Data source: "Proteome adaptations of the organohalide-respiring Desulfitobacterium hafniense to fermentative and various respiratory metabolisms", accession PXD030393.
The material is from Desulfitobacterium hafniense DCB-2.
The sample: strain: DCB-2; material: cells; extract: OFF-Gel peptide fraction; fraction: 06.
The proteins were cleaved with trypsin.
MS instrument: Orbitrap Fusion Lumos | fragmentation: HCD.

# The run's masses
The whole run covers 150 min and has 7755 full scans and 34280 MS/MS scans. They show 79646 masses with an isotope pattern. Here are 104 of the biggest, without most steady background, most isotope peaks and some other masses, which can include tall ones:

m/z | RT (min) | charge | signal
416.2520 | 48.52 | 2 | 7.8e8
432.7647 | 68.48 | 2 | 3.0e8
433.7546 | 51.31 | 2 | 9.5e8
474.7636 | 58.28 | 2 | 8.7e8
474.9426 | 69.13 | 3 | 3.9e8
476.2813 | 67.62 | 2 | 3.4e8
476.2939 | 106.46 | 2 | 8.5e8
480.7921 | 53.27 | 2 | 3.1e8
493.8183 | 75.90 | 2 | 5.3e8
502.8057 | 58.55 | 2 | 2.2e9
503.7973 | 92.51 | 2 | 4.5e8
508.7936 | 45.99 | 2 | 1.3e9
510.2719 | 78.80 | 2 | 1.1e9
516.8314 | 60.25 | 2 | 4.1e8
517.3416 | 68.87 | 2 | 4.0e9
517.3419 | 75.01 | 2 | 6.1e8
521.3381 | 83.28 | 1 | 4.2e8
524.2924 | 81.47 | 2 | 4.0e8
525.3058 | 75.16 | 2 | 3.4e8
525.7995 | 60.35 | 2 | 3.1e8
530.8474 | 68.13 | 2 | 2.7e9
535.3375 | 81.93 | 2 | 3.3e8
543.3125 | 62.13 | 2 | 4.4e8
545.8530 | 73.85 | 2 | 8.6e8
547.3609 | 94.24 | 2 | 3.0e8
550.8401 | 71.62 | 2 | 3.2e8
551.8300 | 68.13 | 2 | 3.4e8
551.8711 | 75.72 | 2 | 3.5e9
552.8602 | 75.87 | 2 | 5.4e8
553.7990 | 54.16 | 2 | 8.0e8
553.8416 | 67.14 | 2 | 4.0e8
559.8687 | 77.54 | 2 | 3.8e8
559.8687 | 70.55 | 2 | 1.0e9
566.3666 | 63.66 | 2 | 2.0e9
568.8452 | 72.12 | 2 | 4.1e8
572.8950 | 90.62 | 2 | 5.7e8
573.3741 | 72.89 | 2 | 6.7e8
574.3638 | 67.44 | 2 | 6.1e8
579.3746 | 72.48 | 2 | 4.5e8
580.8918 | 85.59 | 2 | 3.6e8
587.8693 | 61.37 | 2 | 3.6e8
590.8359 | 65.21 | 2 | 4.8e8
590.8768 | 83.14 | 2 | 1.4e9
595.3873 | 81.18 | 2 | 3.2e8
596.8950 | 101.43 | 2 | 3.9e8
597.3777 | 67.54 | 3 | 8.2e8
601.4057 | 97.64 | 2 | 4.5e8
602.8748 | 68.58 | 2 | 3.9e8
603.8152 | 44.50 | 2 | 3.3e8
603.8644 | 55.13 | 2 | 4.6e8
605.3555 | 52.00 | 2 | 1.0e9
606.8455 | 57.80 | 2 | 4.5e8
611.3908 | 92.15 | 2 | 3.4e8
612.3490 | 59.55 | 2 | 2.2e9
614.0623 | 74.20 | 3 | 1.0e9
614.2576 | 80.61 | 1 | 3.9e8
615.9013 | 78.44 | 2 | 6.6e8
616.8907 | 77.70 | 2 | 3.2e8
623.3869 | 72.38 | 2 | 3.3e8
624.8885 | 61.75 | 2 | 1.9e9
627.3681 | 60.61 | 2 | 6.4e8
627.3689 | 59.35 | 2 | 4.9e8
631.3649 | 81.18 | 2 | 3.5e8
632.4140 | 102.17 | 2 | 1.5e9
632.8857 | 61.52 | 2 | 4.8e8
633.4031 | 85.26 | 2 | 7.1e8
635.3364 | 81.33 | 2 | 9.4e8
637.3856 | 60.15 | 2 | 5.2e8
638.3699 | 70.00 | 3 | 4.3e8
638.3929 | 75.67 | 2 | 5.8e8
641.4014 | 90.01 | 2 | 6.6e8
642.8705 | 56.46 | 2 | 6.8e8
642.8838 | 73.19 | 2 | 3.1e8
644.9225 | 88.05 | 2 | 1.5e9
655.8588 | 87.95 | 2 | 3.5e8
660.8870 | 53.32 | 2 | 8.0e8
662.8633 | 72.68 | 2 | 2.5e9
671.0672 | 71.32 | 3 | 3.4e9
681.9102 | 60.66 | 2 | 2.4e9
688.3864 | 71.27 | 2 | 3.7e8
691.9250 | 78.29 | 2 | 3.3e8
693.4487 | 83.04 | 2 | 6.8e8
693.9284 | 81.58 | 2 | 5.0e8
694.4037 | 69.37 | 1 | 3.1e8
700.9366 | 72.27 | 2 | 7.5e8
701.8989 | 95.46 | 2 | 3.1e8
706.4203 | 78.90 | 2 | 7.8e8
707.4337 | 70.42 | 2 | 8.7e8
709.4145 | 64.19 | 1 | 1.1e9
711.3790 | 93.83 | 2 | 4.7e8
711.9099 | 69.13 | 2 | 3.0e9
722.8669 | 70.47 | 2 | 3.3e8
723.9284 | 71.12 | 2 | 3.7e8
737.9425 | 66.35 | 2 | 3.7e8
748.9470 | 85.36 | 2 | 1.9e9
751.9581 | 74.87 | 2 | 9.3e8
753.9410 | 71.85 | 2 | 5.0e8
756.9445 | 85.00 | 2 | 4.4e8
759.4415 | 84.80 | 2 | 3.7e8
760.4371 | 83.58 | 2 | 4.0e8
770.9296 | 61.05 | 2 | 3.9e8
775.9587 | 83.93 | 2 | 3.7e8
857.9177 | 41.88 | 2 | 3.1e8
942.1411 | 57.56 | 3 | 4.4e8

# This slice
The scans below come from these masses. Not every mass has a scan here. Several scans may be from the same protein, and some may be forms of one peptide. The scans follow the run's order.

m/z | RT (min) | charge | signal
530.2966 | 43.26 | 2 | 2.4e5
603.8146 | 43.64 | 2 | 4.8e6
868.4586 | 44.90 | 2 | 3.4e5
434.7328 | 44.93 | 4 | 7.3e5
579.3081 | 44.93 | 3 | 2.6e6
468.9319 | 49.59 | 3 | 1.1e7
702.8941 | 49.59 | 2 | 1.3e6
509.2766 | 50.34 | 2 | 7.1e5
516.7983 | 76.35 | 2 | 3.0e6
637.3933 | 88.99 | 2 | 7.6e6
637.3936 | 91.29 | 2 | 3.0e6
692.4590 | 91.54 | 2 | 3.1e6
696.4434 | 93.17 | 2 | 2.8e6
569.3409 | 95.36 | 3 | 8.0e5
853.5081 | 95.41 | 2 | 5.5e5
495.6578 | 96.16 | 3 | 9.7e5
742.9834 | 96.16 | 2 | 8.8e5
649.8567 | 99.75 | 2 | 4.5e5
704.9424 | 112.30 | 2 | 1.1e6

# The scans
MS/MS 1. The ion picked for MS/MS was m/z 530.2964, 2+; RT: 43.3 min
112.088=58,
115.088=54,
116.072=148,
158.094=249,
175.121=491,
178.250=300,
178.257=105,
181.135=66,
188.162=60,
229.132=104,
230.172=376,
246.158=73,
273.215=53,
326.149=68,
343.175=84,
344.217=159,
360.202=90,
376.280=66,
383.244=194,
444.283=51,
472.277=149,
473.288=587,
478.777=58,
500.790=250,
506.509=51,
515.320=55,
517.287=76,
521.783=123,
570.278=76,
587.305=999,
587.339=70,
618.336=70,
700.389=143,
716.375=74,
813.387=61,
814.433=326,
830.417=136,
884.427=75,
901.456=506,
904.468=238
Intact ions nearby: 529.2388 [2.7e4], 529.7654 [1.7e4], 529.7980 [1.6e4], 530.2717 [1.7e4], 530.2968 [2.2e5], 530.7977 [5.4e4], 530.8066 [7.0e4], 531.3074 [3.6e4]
Assignment: (tmt)-NQDLNAR
How sure: 99%
Competing matches: none in contention
Source protein: Uncharacterized protein (Dhaf_2679, B8FW93)
Ions assigned:
112.088=58 imm R-NH3,
115.088=54 unknown,
116.072=148 unknown,
158.094=249 y1-NH3+,
175.121=491 y1+,
178.250=300 unknown,
178.257=105 unknown,
181.135=66 unknown,
188.162=60 unknown,
229.132=104 y2-NH3+,
230.172=376 intact tag,
246.158=73 y2+,
273.215=53 unknown,
326.149=68 unknown,
343.175=84 y3-NH3+,
344.217=159 b1+,
360.202=90 y3+,
376.280=66 unknown,
383.244=194 unknown,
444.283=51 a2+,
472.277=149 b2+,
473.288=587 y4+,
478.777=58 unknown,
500.790=250 unknown,
506.509=51 unknown,
515.320=55 unknown,
517.287=76 unknown,
521.783=123 precursor-NH3++,
570.278=76 b3-NH3+,
587.305=999 b3+,
587.339=70 unknown,
618.336=70 unknown,
700.389=143 b4+,
716.375=74 y6+,
813.387=61 unknown,
814.433=326 b5+,
830.417=136 unknown,
884.427=75 unknown,
901.456=506 unknown,
904.468=238 unknown

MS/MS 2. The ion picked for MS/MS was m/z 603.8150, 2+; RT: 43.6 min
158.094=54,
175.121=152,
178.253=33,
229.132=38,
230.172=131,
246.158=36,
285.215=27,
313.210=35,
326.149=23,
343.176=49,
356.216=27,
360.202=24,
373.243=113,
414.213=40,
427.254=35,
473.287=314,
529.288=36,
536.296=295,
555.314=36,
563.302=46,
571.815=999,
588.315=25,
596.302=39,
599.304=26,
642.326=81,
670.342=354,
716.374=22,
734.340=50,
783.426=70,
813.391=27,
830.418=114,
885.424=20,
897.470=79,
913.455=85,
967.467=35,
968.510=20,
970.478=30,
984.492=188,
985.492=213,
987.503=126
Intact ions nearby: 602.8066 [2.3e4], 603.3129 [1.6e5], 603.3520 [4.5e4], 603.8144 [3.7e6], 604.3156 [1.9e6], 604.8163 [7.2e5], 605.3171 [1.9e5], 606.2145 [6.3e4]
Relative to scan 1, this peptide measures about 147.04 Da heavier. Shared peaks include that scan's y1+, y2+, y3+, y4+ and y6+. Shifted by that mass: scan 1's b3+ to 734.340 (b4+ here).
Assignment: (tmt)-M(ox)NQDLNAR
How sure: 99%
Competing matches: none in contention
Source protein: Uncharacterized protein (Dhaf_2679, B8FW93)
Ions assigned:
158.094=54 y1-NH3+,
175.121=152 y1+,
178.253=33 unknown,
229.132=38 y2-NH3+,
230.172=131 intact tag,
246.158=36 y2+,
285.215=27 unknown,
313.210=35 unknown,
326.149=23 unknown,
343.176=49 y3-NH3+,
356.216=27 unknown,
360.202=24 y3+,
373.243=113 unknown,
414.213=40 unknown,
427.254=35 b2-CH4SO+,
473.287=314 y4+,
529.288=36 unknown,
536.296=295 unknown,
555.314=36 b3-CH4SO+,
563.302=46 unknown,
571.815=999 precursor-CH4SO++,
588.315=25 y5+,
596.302=39 unknown,
599.304=26 unknown,
642.326=81 unknown,
670.342=354 b4-CH4SO+,
716.374=22 y6+,
734.340=50 b4+,
783.426=70 b5-CH4SO+,
813.391=27 y7-NH3+,
830.418=114 y7+,
885.424=20 unknown,
897.470=79 b6-CH4SO+,
913.455=85 unknown,
967.467=35 unknown,
968.510=20 b7-CH4SO+,
970.478=30 unknown,
984.492=188 unknown,
985.492=213 unknown,
987.503=126 unknown

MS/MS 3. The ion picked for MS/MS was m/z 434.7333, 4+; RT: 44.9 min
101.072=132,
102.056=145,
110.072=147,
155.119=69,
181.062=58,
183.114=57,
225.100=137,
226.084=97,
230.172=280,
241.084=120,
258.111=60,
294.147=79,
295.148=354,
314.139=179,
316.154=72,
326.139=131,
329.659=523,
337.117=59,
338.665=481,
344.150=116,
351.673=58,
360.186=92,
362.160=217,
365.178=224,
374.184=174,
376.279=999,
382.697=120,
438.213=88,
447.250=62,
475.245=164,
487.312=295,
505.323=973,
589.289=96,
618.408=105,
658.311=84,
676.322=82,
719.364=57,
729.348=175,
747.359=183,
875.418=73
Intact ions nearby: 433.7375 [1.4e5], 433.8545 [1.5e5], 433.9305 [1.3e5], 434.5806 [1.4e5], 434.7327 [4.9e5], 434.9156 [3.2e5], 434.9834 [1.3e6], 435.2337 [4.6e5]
Assignment: HSHINSAQENIEK(tmt)
How sure: 99%
Competing matches: none in contention
Source protein: Uncharacterized protein (Dhaf_2679, B8FW93)
Ions assigned:
101.072=132 imm Q,
102.056=145 imm E,
110.072=147 imm H,
155.119=69 unknown,
181.062=58 unknown,
183.114=57 unknown,
225.100=137 b2+,
226.084=97 unknown,
230.172=280 intact tag,
241.084=120 unknown,
258.111=60 internal-QE,
294.147=79 unknown,
295.148=354 b5++,
314.139=179 unknown,
316.154=72 unknown,
326.139=131 unknown,
329.659=523 b6-H2O++,
337.117=59 unknown,
338.665=481 b6++,
344.150=116 b3-H2O+,
351.673=58 unknown,
360.186=92 unknown,
362.160=217 b3+,
365.178=224 b7-H2O++,
374.184=174 b7++,
376.279=999 y1+,
382.697=120 unknown,
438.213=88 b8++,
447.250=62 a4+,
475.245=164 b4+,
487.312=295 y2-H2O+,
505.323=973 y2+,
589.289=96 b5+,
618.408=105 y3+,
658.311=84 b6-H2O+,
676.322=82 b6+,
719.364=57 a7+,
729.348=175 b7-H2O+,
747.359=183 b7+,
875.418=73 b8+

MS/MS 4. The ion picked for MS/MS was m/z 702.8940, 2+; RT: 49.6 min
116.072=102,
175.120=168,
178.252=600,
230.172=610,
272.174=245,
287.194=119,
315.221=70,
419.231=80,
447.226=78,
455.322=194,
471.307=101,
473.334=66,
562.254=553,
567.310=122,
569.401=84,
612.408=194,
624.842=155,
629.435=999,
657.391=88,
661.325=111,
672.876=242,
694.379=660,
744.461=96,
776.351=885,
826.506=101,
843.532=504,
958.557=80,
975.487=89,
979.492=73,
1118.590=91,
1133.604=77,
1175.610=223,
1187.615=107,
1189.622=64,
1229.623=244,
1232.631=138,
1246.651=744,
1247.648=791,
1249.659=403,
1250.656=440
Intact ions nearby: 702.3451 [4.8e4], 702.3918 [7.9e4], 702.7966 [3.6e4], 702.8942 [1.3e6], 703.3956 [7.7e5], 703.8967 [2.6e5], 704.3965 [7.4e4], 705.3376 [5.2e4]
Assignment: (tmt)-GC(cam)DVDK(tmt)PR
How sure: 99%
Competing matches: none in contention
Source protein: Glutamine--fructose-6-phosphate aminotransferase [isomerizing] (glmS, B8FX13)
Ions assigned:
116.072=102 unknown,
175.120=168 y1+,
178.252=600 unknown,
230.172=610 intact tag,
272.174=245 y2+,
287.194=119 b1+,
315.221=70 unknown,
419.231=80 a2+,
447.226=78 b2+,
455.322=194 internal-K(tmt)P,
471.307=101 unknown,
473.334=66 unknown,
562.254=553 b3+,
567.310=122 b6++,
569.401=84 unknown,
612.408=194 y3-NH3+,
624.842=155 unknown,
629.435=999 y3+,
657.391=88 unknown,
661.325=111 b4+,
672.876=242 unknown,
694.379=660 precursor-NH3++,
744.461=96 y4+,
776.351=885 b5+,
826.506=101 y5-NH3+,
843.532=504 y5+,
958.557=80 y6+,
975.487=89 unknown,
979.492=73 unknown,
1118.590=91 y7+,
1133.604=77 b6+,
1175.610=223 unknown,
1187.615=107 unknown,
1189.622=64 unknown,
1229.623=244 unknown,
1232.631=138 unknown,
1246.651=744 unknown,
1247.648=791 unknown,
1249.659=403 unknown,
1250.656=440 unknown

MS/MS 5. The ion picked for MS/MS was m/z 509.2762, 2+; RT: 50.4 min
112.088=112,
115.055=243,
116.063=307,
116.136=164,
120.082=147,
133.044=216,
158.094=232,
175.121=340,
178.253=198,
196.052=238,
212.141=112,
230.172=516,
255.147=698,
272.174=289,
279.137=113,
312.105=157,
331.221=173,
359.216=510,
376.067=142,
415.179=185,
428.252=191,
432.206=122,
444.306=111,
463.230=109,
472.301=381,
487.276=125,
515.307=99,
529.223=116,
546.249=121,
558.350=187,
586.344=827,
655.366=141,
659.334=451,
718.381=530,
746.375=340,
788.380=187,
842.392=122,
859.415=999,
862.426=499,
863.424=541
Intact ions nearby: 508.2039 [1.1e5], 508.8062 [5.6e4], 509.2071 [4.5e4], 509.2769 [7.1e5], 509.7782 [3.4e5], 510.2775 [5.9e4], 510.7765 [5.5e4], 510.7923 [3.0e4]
Assignment: (tmt)-TTGPC(cam)PR
How sure: 45%
Competing matches: none in contention
Source protein: Uncharacterized protein (Dhaf_0683, B8FVW1), if the peptide is right
Ions assigned:
112.088=112 imm R-NH3,
115.055=243 unknown,
116.063=307 unknown,
116.136=164 unknown,
120.082=147 unknown,
133.044=216 imm C(cam),
158.094=232 y1-NH3+,
175.121=340 y1+,
178.253=198 unknown,
196.052=238 unknown,
212.141=112 unknown,
230.172=516 intact tag,
255.147=698 y2-NH3+,
272.174=289 y2+,
279.137=113 unknown,
312.105=157 unknown,
331.221=173 b1+,
359.216=510 unknown,
376.067=142 unknown,
415.179=185 y3-NH3+,
428.252=191 unknown,
432.206=122 y3+,
444.306=111 unknown,
463.230=109 unknown,
472.301=381 unknown,
487.276=125 unknown,
515.307=99 unknown,
529.223=116 unknown,
546.249=121 unknown,
558.350=187 a4+,
586.344=827 b4+,
655.366=141 unknown,
659.334=451 unknown,
718.381=530 a5+,
746.375=340 b5+,
788.380=187 unknown,
842.392=122 unknown,
859.415=999 unknown,
862.426=499 unknown,
863.424=541 unknown

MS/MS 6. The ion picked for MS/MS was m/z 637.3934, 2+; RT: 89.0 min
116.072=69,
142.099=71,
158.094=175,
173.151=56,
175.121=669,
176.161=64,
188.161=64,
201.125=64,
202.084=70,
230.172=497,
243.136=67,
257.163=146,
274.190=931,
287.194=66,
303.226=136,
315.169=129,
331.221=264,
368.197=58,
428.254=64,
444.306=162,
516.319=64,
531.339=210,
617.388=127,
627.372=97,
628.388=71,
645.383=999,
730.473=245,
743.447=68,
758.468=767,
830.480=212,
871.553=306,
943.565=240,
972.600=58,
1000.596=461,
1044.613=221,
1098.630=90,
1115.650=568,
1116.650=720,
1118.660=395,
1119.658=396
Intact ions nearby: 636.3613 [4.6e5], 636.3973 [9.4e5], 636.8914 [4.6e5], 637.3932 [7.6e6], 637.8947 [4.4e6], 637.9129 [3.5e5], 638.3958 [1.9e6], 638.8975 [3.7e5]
Assignment: (tmt)-TLSNIIEVR
How sure: 99%
Competing matches: none in contention
Source protein: Glutamine--fructose-6-phosphate aminotransferase [isomerizing] (glmS, B8FX13)
Ions assigned:
116.072=69 unknown,
142.099=71 unknown,
158.094=175 y1-NH3+,
173.151=56 unknown,
175.121=669 y1+,
176.161=64 unknown,
188.161=64 unknown,
201.125=64 internal-LS,
202.084=70 internal-SN,
230.172=497 intact tag,
243.136=67 internal-IE,
257.163=146 y2-NH3+,
274.190=931 y2+,
287.194=66 unknown,
303.226=136 a1+,
315.169=129 internal-LSN,
331.221=264 b1+,
368.197=58 unknown,
428.254=64 internal-LSNI,
444.306=162 b2+,
516.319=64 y4+,
531.339=210 b3+,
617.388=127 a4+,
627.372=97 b4-H2O+,
628.388=71 precursor-H2O++,
645.383=999 b4+,
730.473=245 a5+,
743.447=68 y6+,
758.468=767 b5+,
830.480=212 y7+,
871.553=306 b6+,
943.565=240 y8+,
972.600=58 a7+,
1000.596=461 b7+,
1044.613=221 unknown,
1098.630=90 unknown,
1115.650=568 unknown,
1116.650=720 unknown,
1118.660=395 unknown,
1119.658=396 unknown

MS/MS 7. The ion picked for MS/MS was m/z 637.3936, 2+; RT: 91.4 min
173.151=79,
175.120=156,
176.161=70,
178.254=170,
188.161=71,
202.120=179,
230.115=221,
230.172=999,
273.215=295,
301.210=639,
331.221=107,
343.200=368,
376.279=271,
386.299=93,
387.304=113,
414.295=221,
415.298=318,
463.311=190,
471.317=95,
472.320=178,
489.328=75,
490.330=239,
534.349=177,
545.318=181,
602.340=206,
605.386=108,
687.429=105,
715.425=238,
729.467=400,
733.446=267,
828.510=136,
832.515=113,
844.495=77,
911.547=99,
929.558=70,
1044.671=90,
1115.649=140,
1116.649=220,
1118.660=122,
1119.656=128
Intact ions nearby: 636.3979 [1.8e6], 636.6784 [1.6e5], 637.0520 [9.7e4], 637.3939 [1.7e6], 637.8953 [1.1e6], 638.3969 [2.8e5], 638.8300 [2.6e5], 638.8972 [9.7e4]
Assignment: (tmt)-TVDGILTIGR
How sure: 99%
Competing matches: none in contention
Source protein: Peptidase C14, ICE, catalytic subunit p20, active site (Dhaf_4147, B8FTR3)
Ions assigned:
173.151=79 unknown,
175.120=156 y1+,
176.161=70 unknown,
178.254=170 unknown,
188.161=71 unknown,
202.120=179 unknown,
230.115=221 unknown,
230.172=999 intact tag,
273.215=295 unknown,
301.210=639 unknown,
331.221=107 b1+,
343.200=368 unknown,
376.279=271 unknown,
386.299=93 unknown,
387.304=113 unknown,
414.295=221 unknown,
415.298=318 unknown,
463.311=190 unknown,
471.317=95 unknown,
472.320=178 unknown,
489.328=75 unknown,
490.330=239 unknown,
534.349=177 unknown,
545.318=181 b3+,
602.340=206 b4+,
605.386=108 unknown,
687.429=105 a5+,
715.425=238 b5+,
729.467=400 y7+,
733.446=267 unknown,
828.510=136 b6+,
832.515=113 unknown,
844.495=77 y8+,
911.547=99 b7-H2O+,
929.558=70 b7+,
1044.671=90 unknown,
1115.649=140 unknown,
1116.649=220 unknown,
1118.660=122 unknown,
1119.656=128 unknown

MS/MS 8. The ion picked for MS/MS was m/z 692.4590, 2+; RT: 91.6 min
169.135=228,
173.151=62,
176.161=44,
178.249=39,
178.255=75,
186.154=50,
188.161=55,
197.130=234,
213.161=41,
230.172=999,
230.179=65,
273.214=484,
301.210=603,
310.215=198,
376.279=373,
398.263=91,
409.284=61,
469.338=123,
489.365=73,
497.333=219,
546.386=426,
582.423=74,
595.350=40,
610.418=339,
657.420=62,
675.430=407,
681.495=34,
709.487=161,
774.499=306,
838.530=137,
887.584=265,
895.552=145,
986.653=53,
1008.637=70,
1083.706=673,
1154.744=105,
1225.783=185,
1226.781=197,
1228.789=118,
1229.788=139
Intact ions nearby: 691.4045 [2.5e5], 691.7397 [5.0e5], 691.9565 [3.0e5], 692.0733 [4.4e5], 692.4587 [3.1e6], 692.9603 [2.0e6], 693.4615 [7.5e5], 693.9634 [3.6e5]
Assignment: (tmt)-APVLVEGIK(tmt)
How sure: 99%
Competing matches: none in contention
Source protein: Isocitrate dehydrogenase [NADP] (Dhaf_1523, B8FP50)
Ions assigned:
169.135=228 internal-PV-CO,
173.151=62 unknown,
176.161=44 unknown,
178.249=39 unknown,
178.255=75 unknown,
186.154=50 unknown,
188.161=55 unknown,
197.130=234 internal-PV,
213.161=41 internal-VL,
230.172=999 intact tag,
230.179=65 unknown,
273.214=484 a1+,
301.210=603 b1+,
310.215=198 internal-PVL,
376.279=373 y1+,
398.263=91 b2+,
409.284=61 internal-PVLV,
469.338=123 a3+,
489.365=73 y2+,
497.333=219 b3+,
546.386=426 y3+,
582.423=74 a4+,
595.350=40 internal-PVLVEG,
610.418=339 b4+,
657.420=62 y4-H2O+,
675.430=407 y4+,
681.495=34 a5+,
709.487=161 b5+,
774.499=306 y5+,
838.530=137 b6+,
887.584=265 y6+,
895.552=145 b7+,
986.653=53 y7+,
1008.637=70 b8+,
1083.706=673 y8+,
1154.744=105 unknown,
1225.783=185 unknown,
1226.781=197 unknown,
1228.789=118 unknown,
1229.788=139 unknown

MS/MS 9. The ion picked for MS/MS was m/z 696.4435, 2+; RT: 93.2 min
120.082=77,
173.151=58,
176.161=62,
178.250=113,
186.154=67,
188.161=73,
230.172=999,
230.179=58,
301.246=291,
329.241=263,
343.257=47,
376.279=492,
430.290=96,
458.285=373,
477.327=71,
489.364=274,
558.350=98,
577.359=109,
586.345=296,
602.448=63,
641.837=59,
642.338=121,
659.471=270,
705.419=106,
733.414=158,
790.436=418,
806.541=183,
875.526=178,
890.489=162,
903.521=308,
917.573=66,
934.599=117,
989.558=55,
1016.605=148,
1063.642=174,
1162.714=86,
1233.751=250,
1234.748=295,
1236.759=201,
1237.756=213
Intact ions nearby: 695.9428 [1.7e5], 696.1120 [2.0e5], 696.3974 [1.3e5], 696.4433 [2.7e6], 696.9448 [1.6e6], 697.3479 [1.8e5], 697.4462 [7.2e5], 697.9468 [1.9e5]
Assignment: (tmt)-VEQFGIIK(tmt)
How sure: 99%
Competing matches: none in contention
Source protein: Uncharacterized protein (Dhaf_3009, B8FYV9)
Ions assigned:
120.082=77 imm F,
173.151=58 unknown,
176.161=62 unknown,
178.250=113 unknown,
186.154=67 unknown,
188.161=73 unknown,
230.172=999 intact tag,
230.179=58 unknown,
301.246=291 a1+,
329.241=263 b1+,
343.257=47 unknown,
376.279=492 y1+,
430.290=96 a2+,
458.285=373 b2+,
477.327=71 unknown,
489.364=274 y2+,
558.350=98 a3+,
577.359=109 unknown,
586.345=296 b3+,
602.448=63 y3+,
641.837=59 unknown,
642.338=121 unknown,
659.471=270 y4+,
705.419=106 a4+,
733.414=158 b4+,
790.436=418 b5+,
806.541=183 y5+,
875.526=178 a6+,
890.489=162 unknown,
903.521=308 b6+,
917.573=66 y6-NH3+,
934.599=117 y6+,
989.558=55 unknown,
1016.605=148 b7+,
1063.642=174 y7+,
1162.714=86 unknown,
1233.751=250 unknown,
1234.748=295 unknown,
1236.759=201 unknown,
1237.756=213 unknown

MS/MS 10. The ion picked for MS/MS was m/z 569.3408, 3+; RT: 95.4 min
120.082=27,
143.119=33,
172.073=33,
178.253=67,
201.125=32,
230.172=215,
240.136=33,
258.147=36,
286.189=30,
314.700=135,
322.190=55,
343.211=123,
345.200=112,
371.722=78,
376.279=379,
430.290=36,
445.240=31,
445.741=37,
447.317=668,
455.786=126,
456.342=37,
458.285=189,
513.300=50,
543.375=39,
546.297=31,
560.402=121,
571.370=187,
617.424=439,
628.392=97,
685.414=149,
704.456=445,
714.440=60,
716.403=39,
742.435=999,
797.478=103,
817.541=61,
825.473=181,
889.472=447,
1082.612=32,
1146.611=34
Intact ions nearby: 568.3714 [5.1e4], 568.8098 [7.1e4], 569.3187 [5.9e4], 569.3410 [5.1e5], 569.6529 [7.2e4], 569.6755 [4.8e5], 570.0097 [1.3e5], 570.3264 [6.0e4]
Assignment: (tmt)-DLLGGGM(ox)ISGLAK(tmt)
How sure: 99%
Competing matches: none in contention
Source protein: Uncharacterized protein (Dhaf_2679, B8FW93)
Ions assigned:
120.082=27 unknown,
143.119=33 unknown,
172.073=33 internal-GGG,
178.253=67 unknown,
201.125=32 internal-IS,
230.172=215 intact tag,
240.136=33 internal-ISG-H2O,
258.147=36 internal-ISG,
286.189=30 unknown,
314.700=135 unknown,
322.190=55 unknown,
343.211=123 unknown,
345.200=112 b1+,
371.722=78 unknown,
376.279=379 y1+,
430.290=36 a2+,
445.240=31 unknown,
445.741=37 unknown,
447.317=668 y2+,
455.786=126 unknown,
456.342=37 unknown,
458.285=189 b2+,
513.300=50 unknown,
543.375=39 a3+,
546.297=31 unknown,
560.402=121 y3+,
571.370=187 b3+,
617.424=439 y4+,
628.392=97 b4+,
685.414=149 b5+,
704.456=445 y5+,
714.440=60 a6+,
716.403=39 unknown,
742.435=999 b6+,
797.478=103 unknown,
817.541=61 y6+,
825.473=181 b7-CH4SO+,
889.472=447 b7+,
1082.612=32 b10-CH4SO+,
1146.611=34 b10+

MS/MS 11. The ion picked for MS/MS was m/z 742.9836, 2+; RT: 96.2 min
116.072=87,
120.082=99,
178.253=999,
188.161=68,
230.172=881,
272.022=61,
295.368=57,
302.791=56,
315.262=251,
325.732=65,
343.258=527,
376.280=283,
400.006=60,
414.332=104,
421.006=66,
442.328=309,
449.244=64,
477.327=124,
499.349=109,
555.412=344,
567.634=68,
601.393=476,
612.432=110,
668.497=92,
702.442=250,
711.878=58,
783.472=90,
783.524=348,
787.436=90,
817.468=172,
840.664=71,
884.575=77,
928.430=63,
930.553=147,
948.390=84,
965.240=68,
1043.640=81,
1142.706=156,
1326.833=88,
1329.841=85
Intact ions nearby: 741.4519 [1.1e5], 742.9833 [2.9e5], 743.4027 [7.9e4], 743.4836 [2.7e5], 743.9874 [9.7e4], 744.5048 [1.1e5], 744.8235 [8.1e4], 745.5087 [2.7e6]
Assignment: (tmt)-IVLLDTPQK(tmt)
How sure: 99%
Competing matches: none in contention
Source protein: Glycosyl transferase group 1 (Dhaf_4176, B8FTU2)
Ions assigned:
116.072=87 unknown,
120.082=99 unknown,
178.253=999 unknown,
188.161=68 unknown,
230.172=881 intact tag,
272.022=61 unknown,
295.368=57 unknown,
302.791=56 unknown,
315.262=251 a1+,
325.732=65 unknown,
343.258=527 b1+,
376.280=283 y1+,
400.006=60 unknown,
414.332=104 a2+,
421.006=66 unknown,
442.328=309 b2+,
449.244=64 unknown,
477.327=124 unknown,
499.349=109 unknown,
555.412=344 b3+,
567.634=68 unknown,
601.393=476 y3+,
612.432=110 unknown,
668.497=92 b4+,
702.442=250 y4+,
711.878=58 unknown,
783.472=90 unknown,
783.524=348 b5+,
787.436=90 unknown,
817.468=172 y5+,
840.664=71 unknown,
884.575=77 b6+,
928.430=63 unknown,
930.553=147 y6+,
948.390=84 unknown,
965.240=68 unknown,
1043.640=81 y7+,
1142.706=156 y8+,
1326.833=88 unknown,
1329.841=85 unknown

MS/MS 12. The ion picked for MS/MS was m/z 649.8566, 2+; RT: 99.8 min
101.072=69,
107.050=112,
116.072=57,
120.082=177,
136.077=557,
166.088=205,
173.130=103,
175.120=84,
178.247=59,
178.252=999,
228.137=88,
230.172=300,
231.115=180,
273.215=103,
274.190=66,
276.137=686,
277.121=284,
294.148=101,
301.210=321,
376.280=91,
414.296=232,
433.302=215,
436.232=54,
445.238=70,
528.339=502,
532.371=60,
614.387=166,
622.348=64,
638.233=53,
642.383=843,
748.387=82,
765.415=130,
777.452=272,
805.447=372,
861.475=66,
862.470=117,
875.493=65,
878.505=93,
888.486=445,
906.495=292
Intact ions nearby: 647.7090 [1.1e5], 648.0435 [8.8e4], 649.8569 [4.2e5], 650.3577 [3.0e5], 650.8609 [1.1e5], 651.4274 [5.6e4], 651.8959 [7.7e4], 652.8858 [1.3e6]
Assignment: (tmt)-ALNNYTVQF
How sure: 99%
Competing matches: none in contention
Source protein: Extracellular solute-binding protein family 5 (Dhaf_0331, B8G0X9)
Ions assigned:
101.072=69 imm Q,
107.050=112 unknown,
116.072=57 unknown,
120.082=177 imm F,
136.077=557 imm Y,
166.088=205 y1+,
173.130=103 unknown,
175.120=84 unknown,
178.247=59 unknown,
178.252=999 unknown,
228.137=88 internal-LN,
230.172=300 intact tag,
231.115=180 unknown,
273.215=103 a1+,
274.190=66 unknown,
276.137=686 y2-H2O+,
277.121=284 y2-NH3+,
294.148=101 y2+,
301.210=321 b1+,
376.280=91 unknown,
414.296=232 b2+,
433.302=215 unknown,
436.232=54 unknown,
445.238=70 unknown,
528.339=502 b3+,
532.371=60 unknown,
614.387=166 a4+,
622.348=64 unknown,
638.233=53 unknown,
642.383=843 b4+,
748.387=82 unknown,
765.415=130 unknown,
777.452=272 a5+,
805.447=372 b5+,
861.475=66 unknown,
862.470=117 unknown,
875.493=65 unknown,
878.505=93 a6+,
888.486=445 b6-H2O+,
906.495=292 b6+

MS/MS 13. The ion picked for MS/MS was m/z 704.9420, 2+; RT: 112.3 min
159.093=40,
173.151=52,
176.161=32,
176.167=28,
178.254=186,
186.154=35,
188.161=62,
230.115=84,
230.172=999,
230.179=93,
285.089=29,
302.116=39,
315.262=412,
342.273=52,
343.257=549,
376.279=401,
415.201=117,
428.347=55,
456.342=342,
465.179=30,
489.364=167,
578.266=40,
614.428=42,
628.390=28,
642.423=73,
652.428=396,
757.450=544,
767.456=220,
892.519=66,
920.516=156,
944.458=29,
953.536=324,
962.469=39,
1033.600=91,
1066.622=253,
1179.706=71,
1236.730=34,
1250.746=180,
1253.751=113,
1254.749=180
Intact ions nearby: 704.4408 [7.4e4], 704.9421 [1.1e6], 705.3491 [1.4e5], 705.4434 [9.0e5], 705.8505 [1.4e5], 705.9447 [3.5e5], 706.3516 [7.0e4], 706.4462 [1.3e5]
Assignment: (tmt)-IIWDYIK(tmt)
How sure: 99%
Competing matches: none in contention
Source protein: Isocitrate dehydrogenase [NADP] (Dhaf_1523, B8FP50)
Ions assigned:
159.093=40 imm W,
173.151=52 unknown,
176.161=32 unknown,
176.167=28 unknown,
178.254=186 unknown,
186.154=35 unknown,
188.161=62 unknown,
230.115=84 unknown,
230.172=999 intact tag,
230.179=93 unknown,
285.089=29 unknown,
302.116=39 internal-WD,
315.262=412 a1+,
342.273=52 unknown,
343.257=549 b1+,
376.279=401 y1+,
415.201=117 internal-IWD,
428.347=55 a2+,
456.342=342 b2+,
465.179=30 internal-WDY,
489.364=167 y2+,
578.266=40 internal-IWDY,
614.428=42 a3+,
628.390=28 unknown,
642.423=73 b3+,
652.428=396 y3+,
757.450=544 b4+,
767.456=220 y4+,
892.519=66 a5+,
920.516=156 b5+,
944.458=29 unknown,
953.536=324 y5+,
962.469=39 unknown,
1033.600=91 b6+,
1066.622=253 y6+,
1179.706=71 unknown,
1236.730=34 unknown,
1250.746=180 unknown,
1253.751=113 unknown,
1254.749=180 unknown

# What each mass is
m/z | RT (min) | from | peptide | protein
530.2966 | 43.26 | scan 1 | (tmt)-NQDLNAR | Uncharacterized protein (B8FW93)
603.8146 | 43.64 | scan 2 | (tmt)-M(ox)NQDLNAR | Uncharacterized protein (B8FW93)
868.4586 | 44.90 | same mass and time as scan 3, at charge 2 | HSHINSAQENIEK(tmt) | Uncharacterized protein (B8FW93)
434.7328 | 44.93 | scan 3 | HSHINSAQENIEK(tmt) | Uncharacterized protein (B8FW93)
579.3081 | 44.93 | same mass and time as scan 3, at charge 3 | HSHINSAQENIEK(tmt) | Uncharacterized protein (B8FW93)
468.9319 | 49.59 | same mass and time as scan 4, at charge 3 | (tmt)-GC(cam)DVDK(tmt)PR | glmS
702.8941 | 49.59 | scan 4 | (tmt)-GC(cam)DVDK(tmt)PR | glmS
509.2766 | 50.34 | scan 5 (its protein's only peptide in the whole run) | (tmt)-TTGPC(cam)PR (only a guess) | Uncharacterized protein (B8FVW1), if the peptide is right (rests on one peptide)
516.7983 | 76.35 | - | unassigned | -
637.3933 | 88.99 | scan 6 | (tmt)-TLSNIIEVR | glmS
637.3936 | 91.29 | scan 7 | (tmt)-TVDGILTIGR | Peptidase C14, ICE, catalytic subunit p20, active site (B8FTR3)
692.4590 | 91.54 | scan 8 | (tmt)-APVLVEGIK(tmt) | Isocitrate dehydrogenase [NADP] (B8FP50)
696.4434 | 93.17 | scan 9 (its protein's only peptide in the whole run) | (tmt)-VEQFGIIK(tmt) | Uncharacterized protein (B8FYV9) (rests on one peptide)
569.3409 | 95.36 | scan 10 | (tmt)-DLLGGGM(ox)ISGLAK(tmt) | Uncharacterized protein (B8FW93)
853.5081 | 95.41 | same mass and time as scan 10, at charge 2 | (tmt)-DLLGGGM(ox)ISGLAK(tmt) | Uncharacterized protein (B8FW93)
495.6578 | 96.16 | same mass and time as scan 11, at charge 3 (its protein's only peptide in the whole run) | (tmt)-IVLLDTPQK(tmt) | Glycosyl transferase group 1 (B8FTU2) (rests on one peptide)
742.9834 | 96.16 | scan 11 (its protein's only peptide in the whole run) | (tmt)-IVLLDTPQK(tmt) | Glycosyl transferase group 1 (B8FTU2) (rests on one peptide)
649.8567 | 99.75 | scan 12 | (tmt)-ALNNYTVQF | Extracellular solute-binding protein family 5 (B8G0X9)
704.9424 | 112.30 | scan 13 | (tmt)-IIWDYIK(tmt) | Isocitrate dehydrogenase [NADP] (B8FP50)

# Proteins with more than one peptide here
- Scans 1, 2, 3 and 10: 4 peptides of Uncharacterized protein (Dhaf_2679, B8FW93). These scans cover residues 26-33 and 217-242 of its 337 residues.
- Scans 4 and 6: 2 peptides of Glutamine--fructose-6-phosphate aminotransferase [isomerizing] (glmS, B8FX13). These scans cover residues 528-536 and 591-598 of its 607 residues.
- Scans 8 and 13: 2 peptides of Isocitrate dehydrogenase [NADP] (Dhaf_1523, B8FP50). These scans cover residues 21-27 and 110-118 of its 403 residues.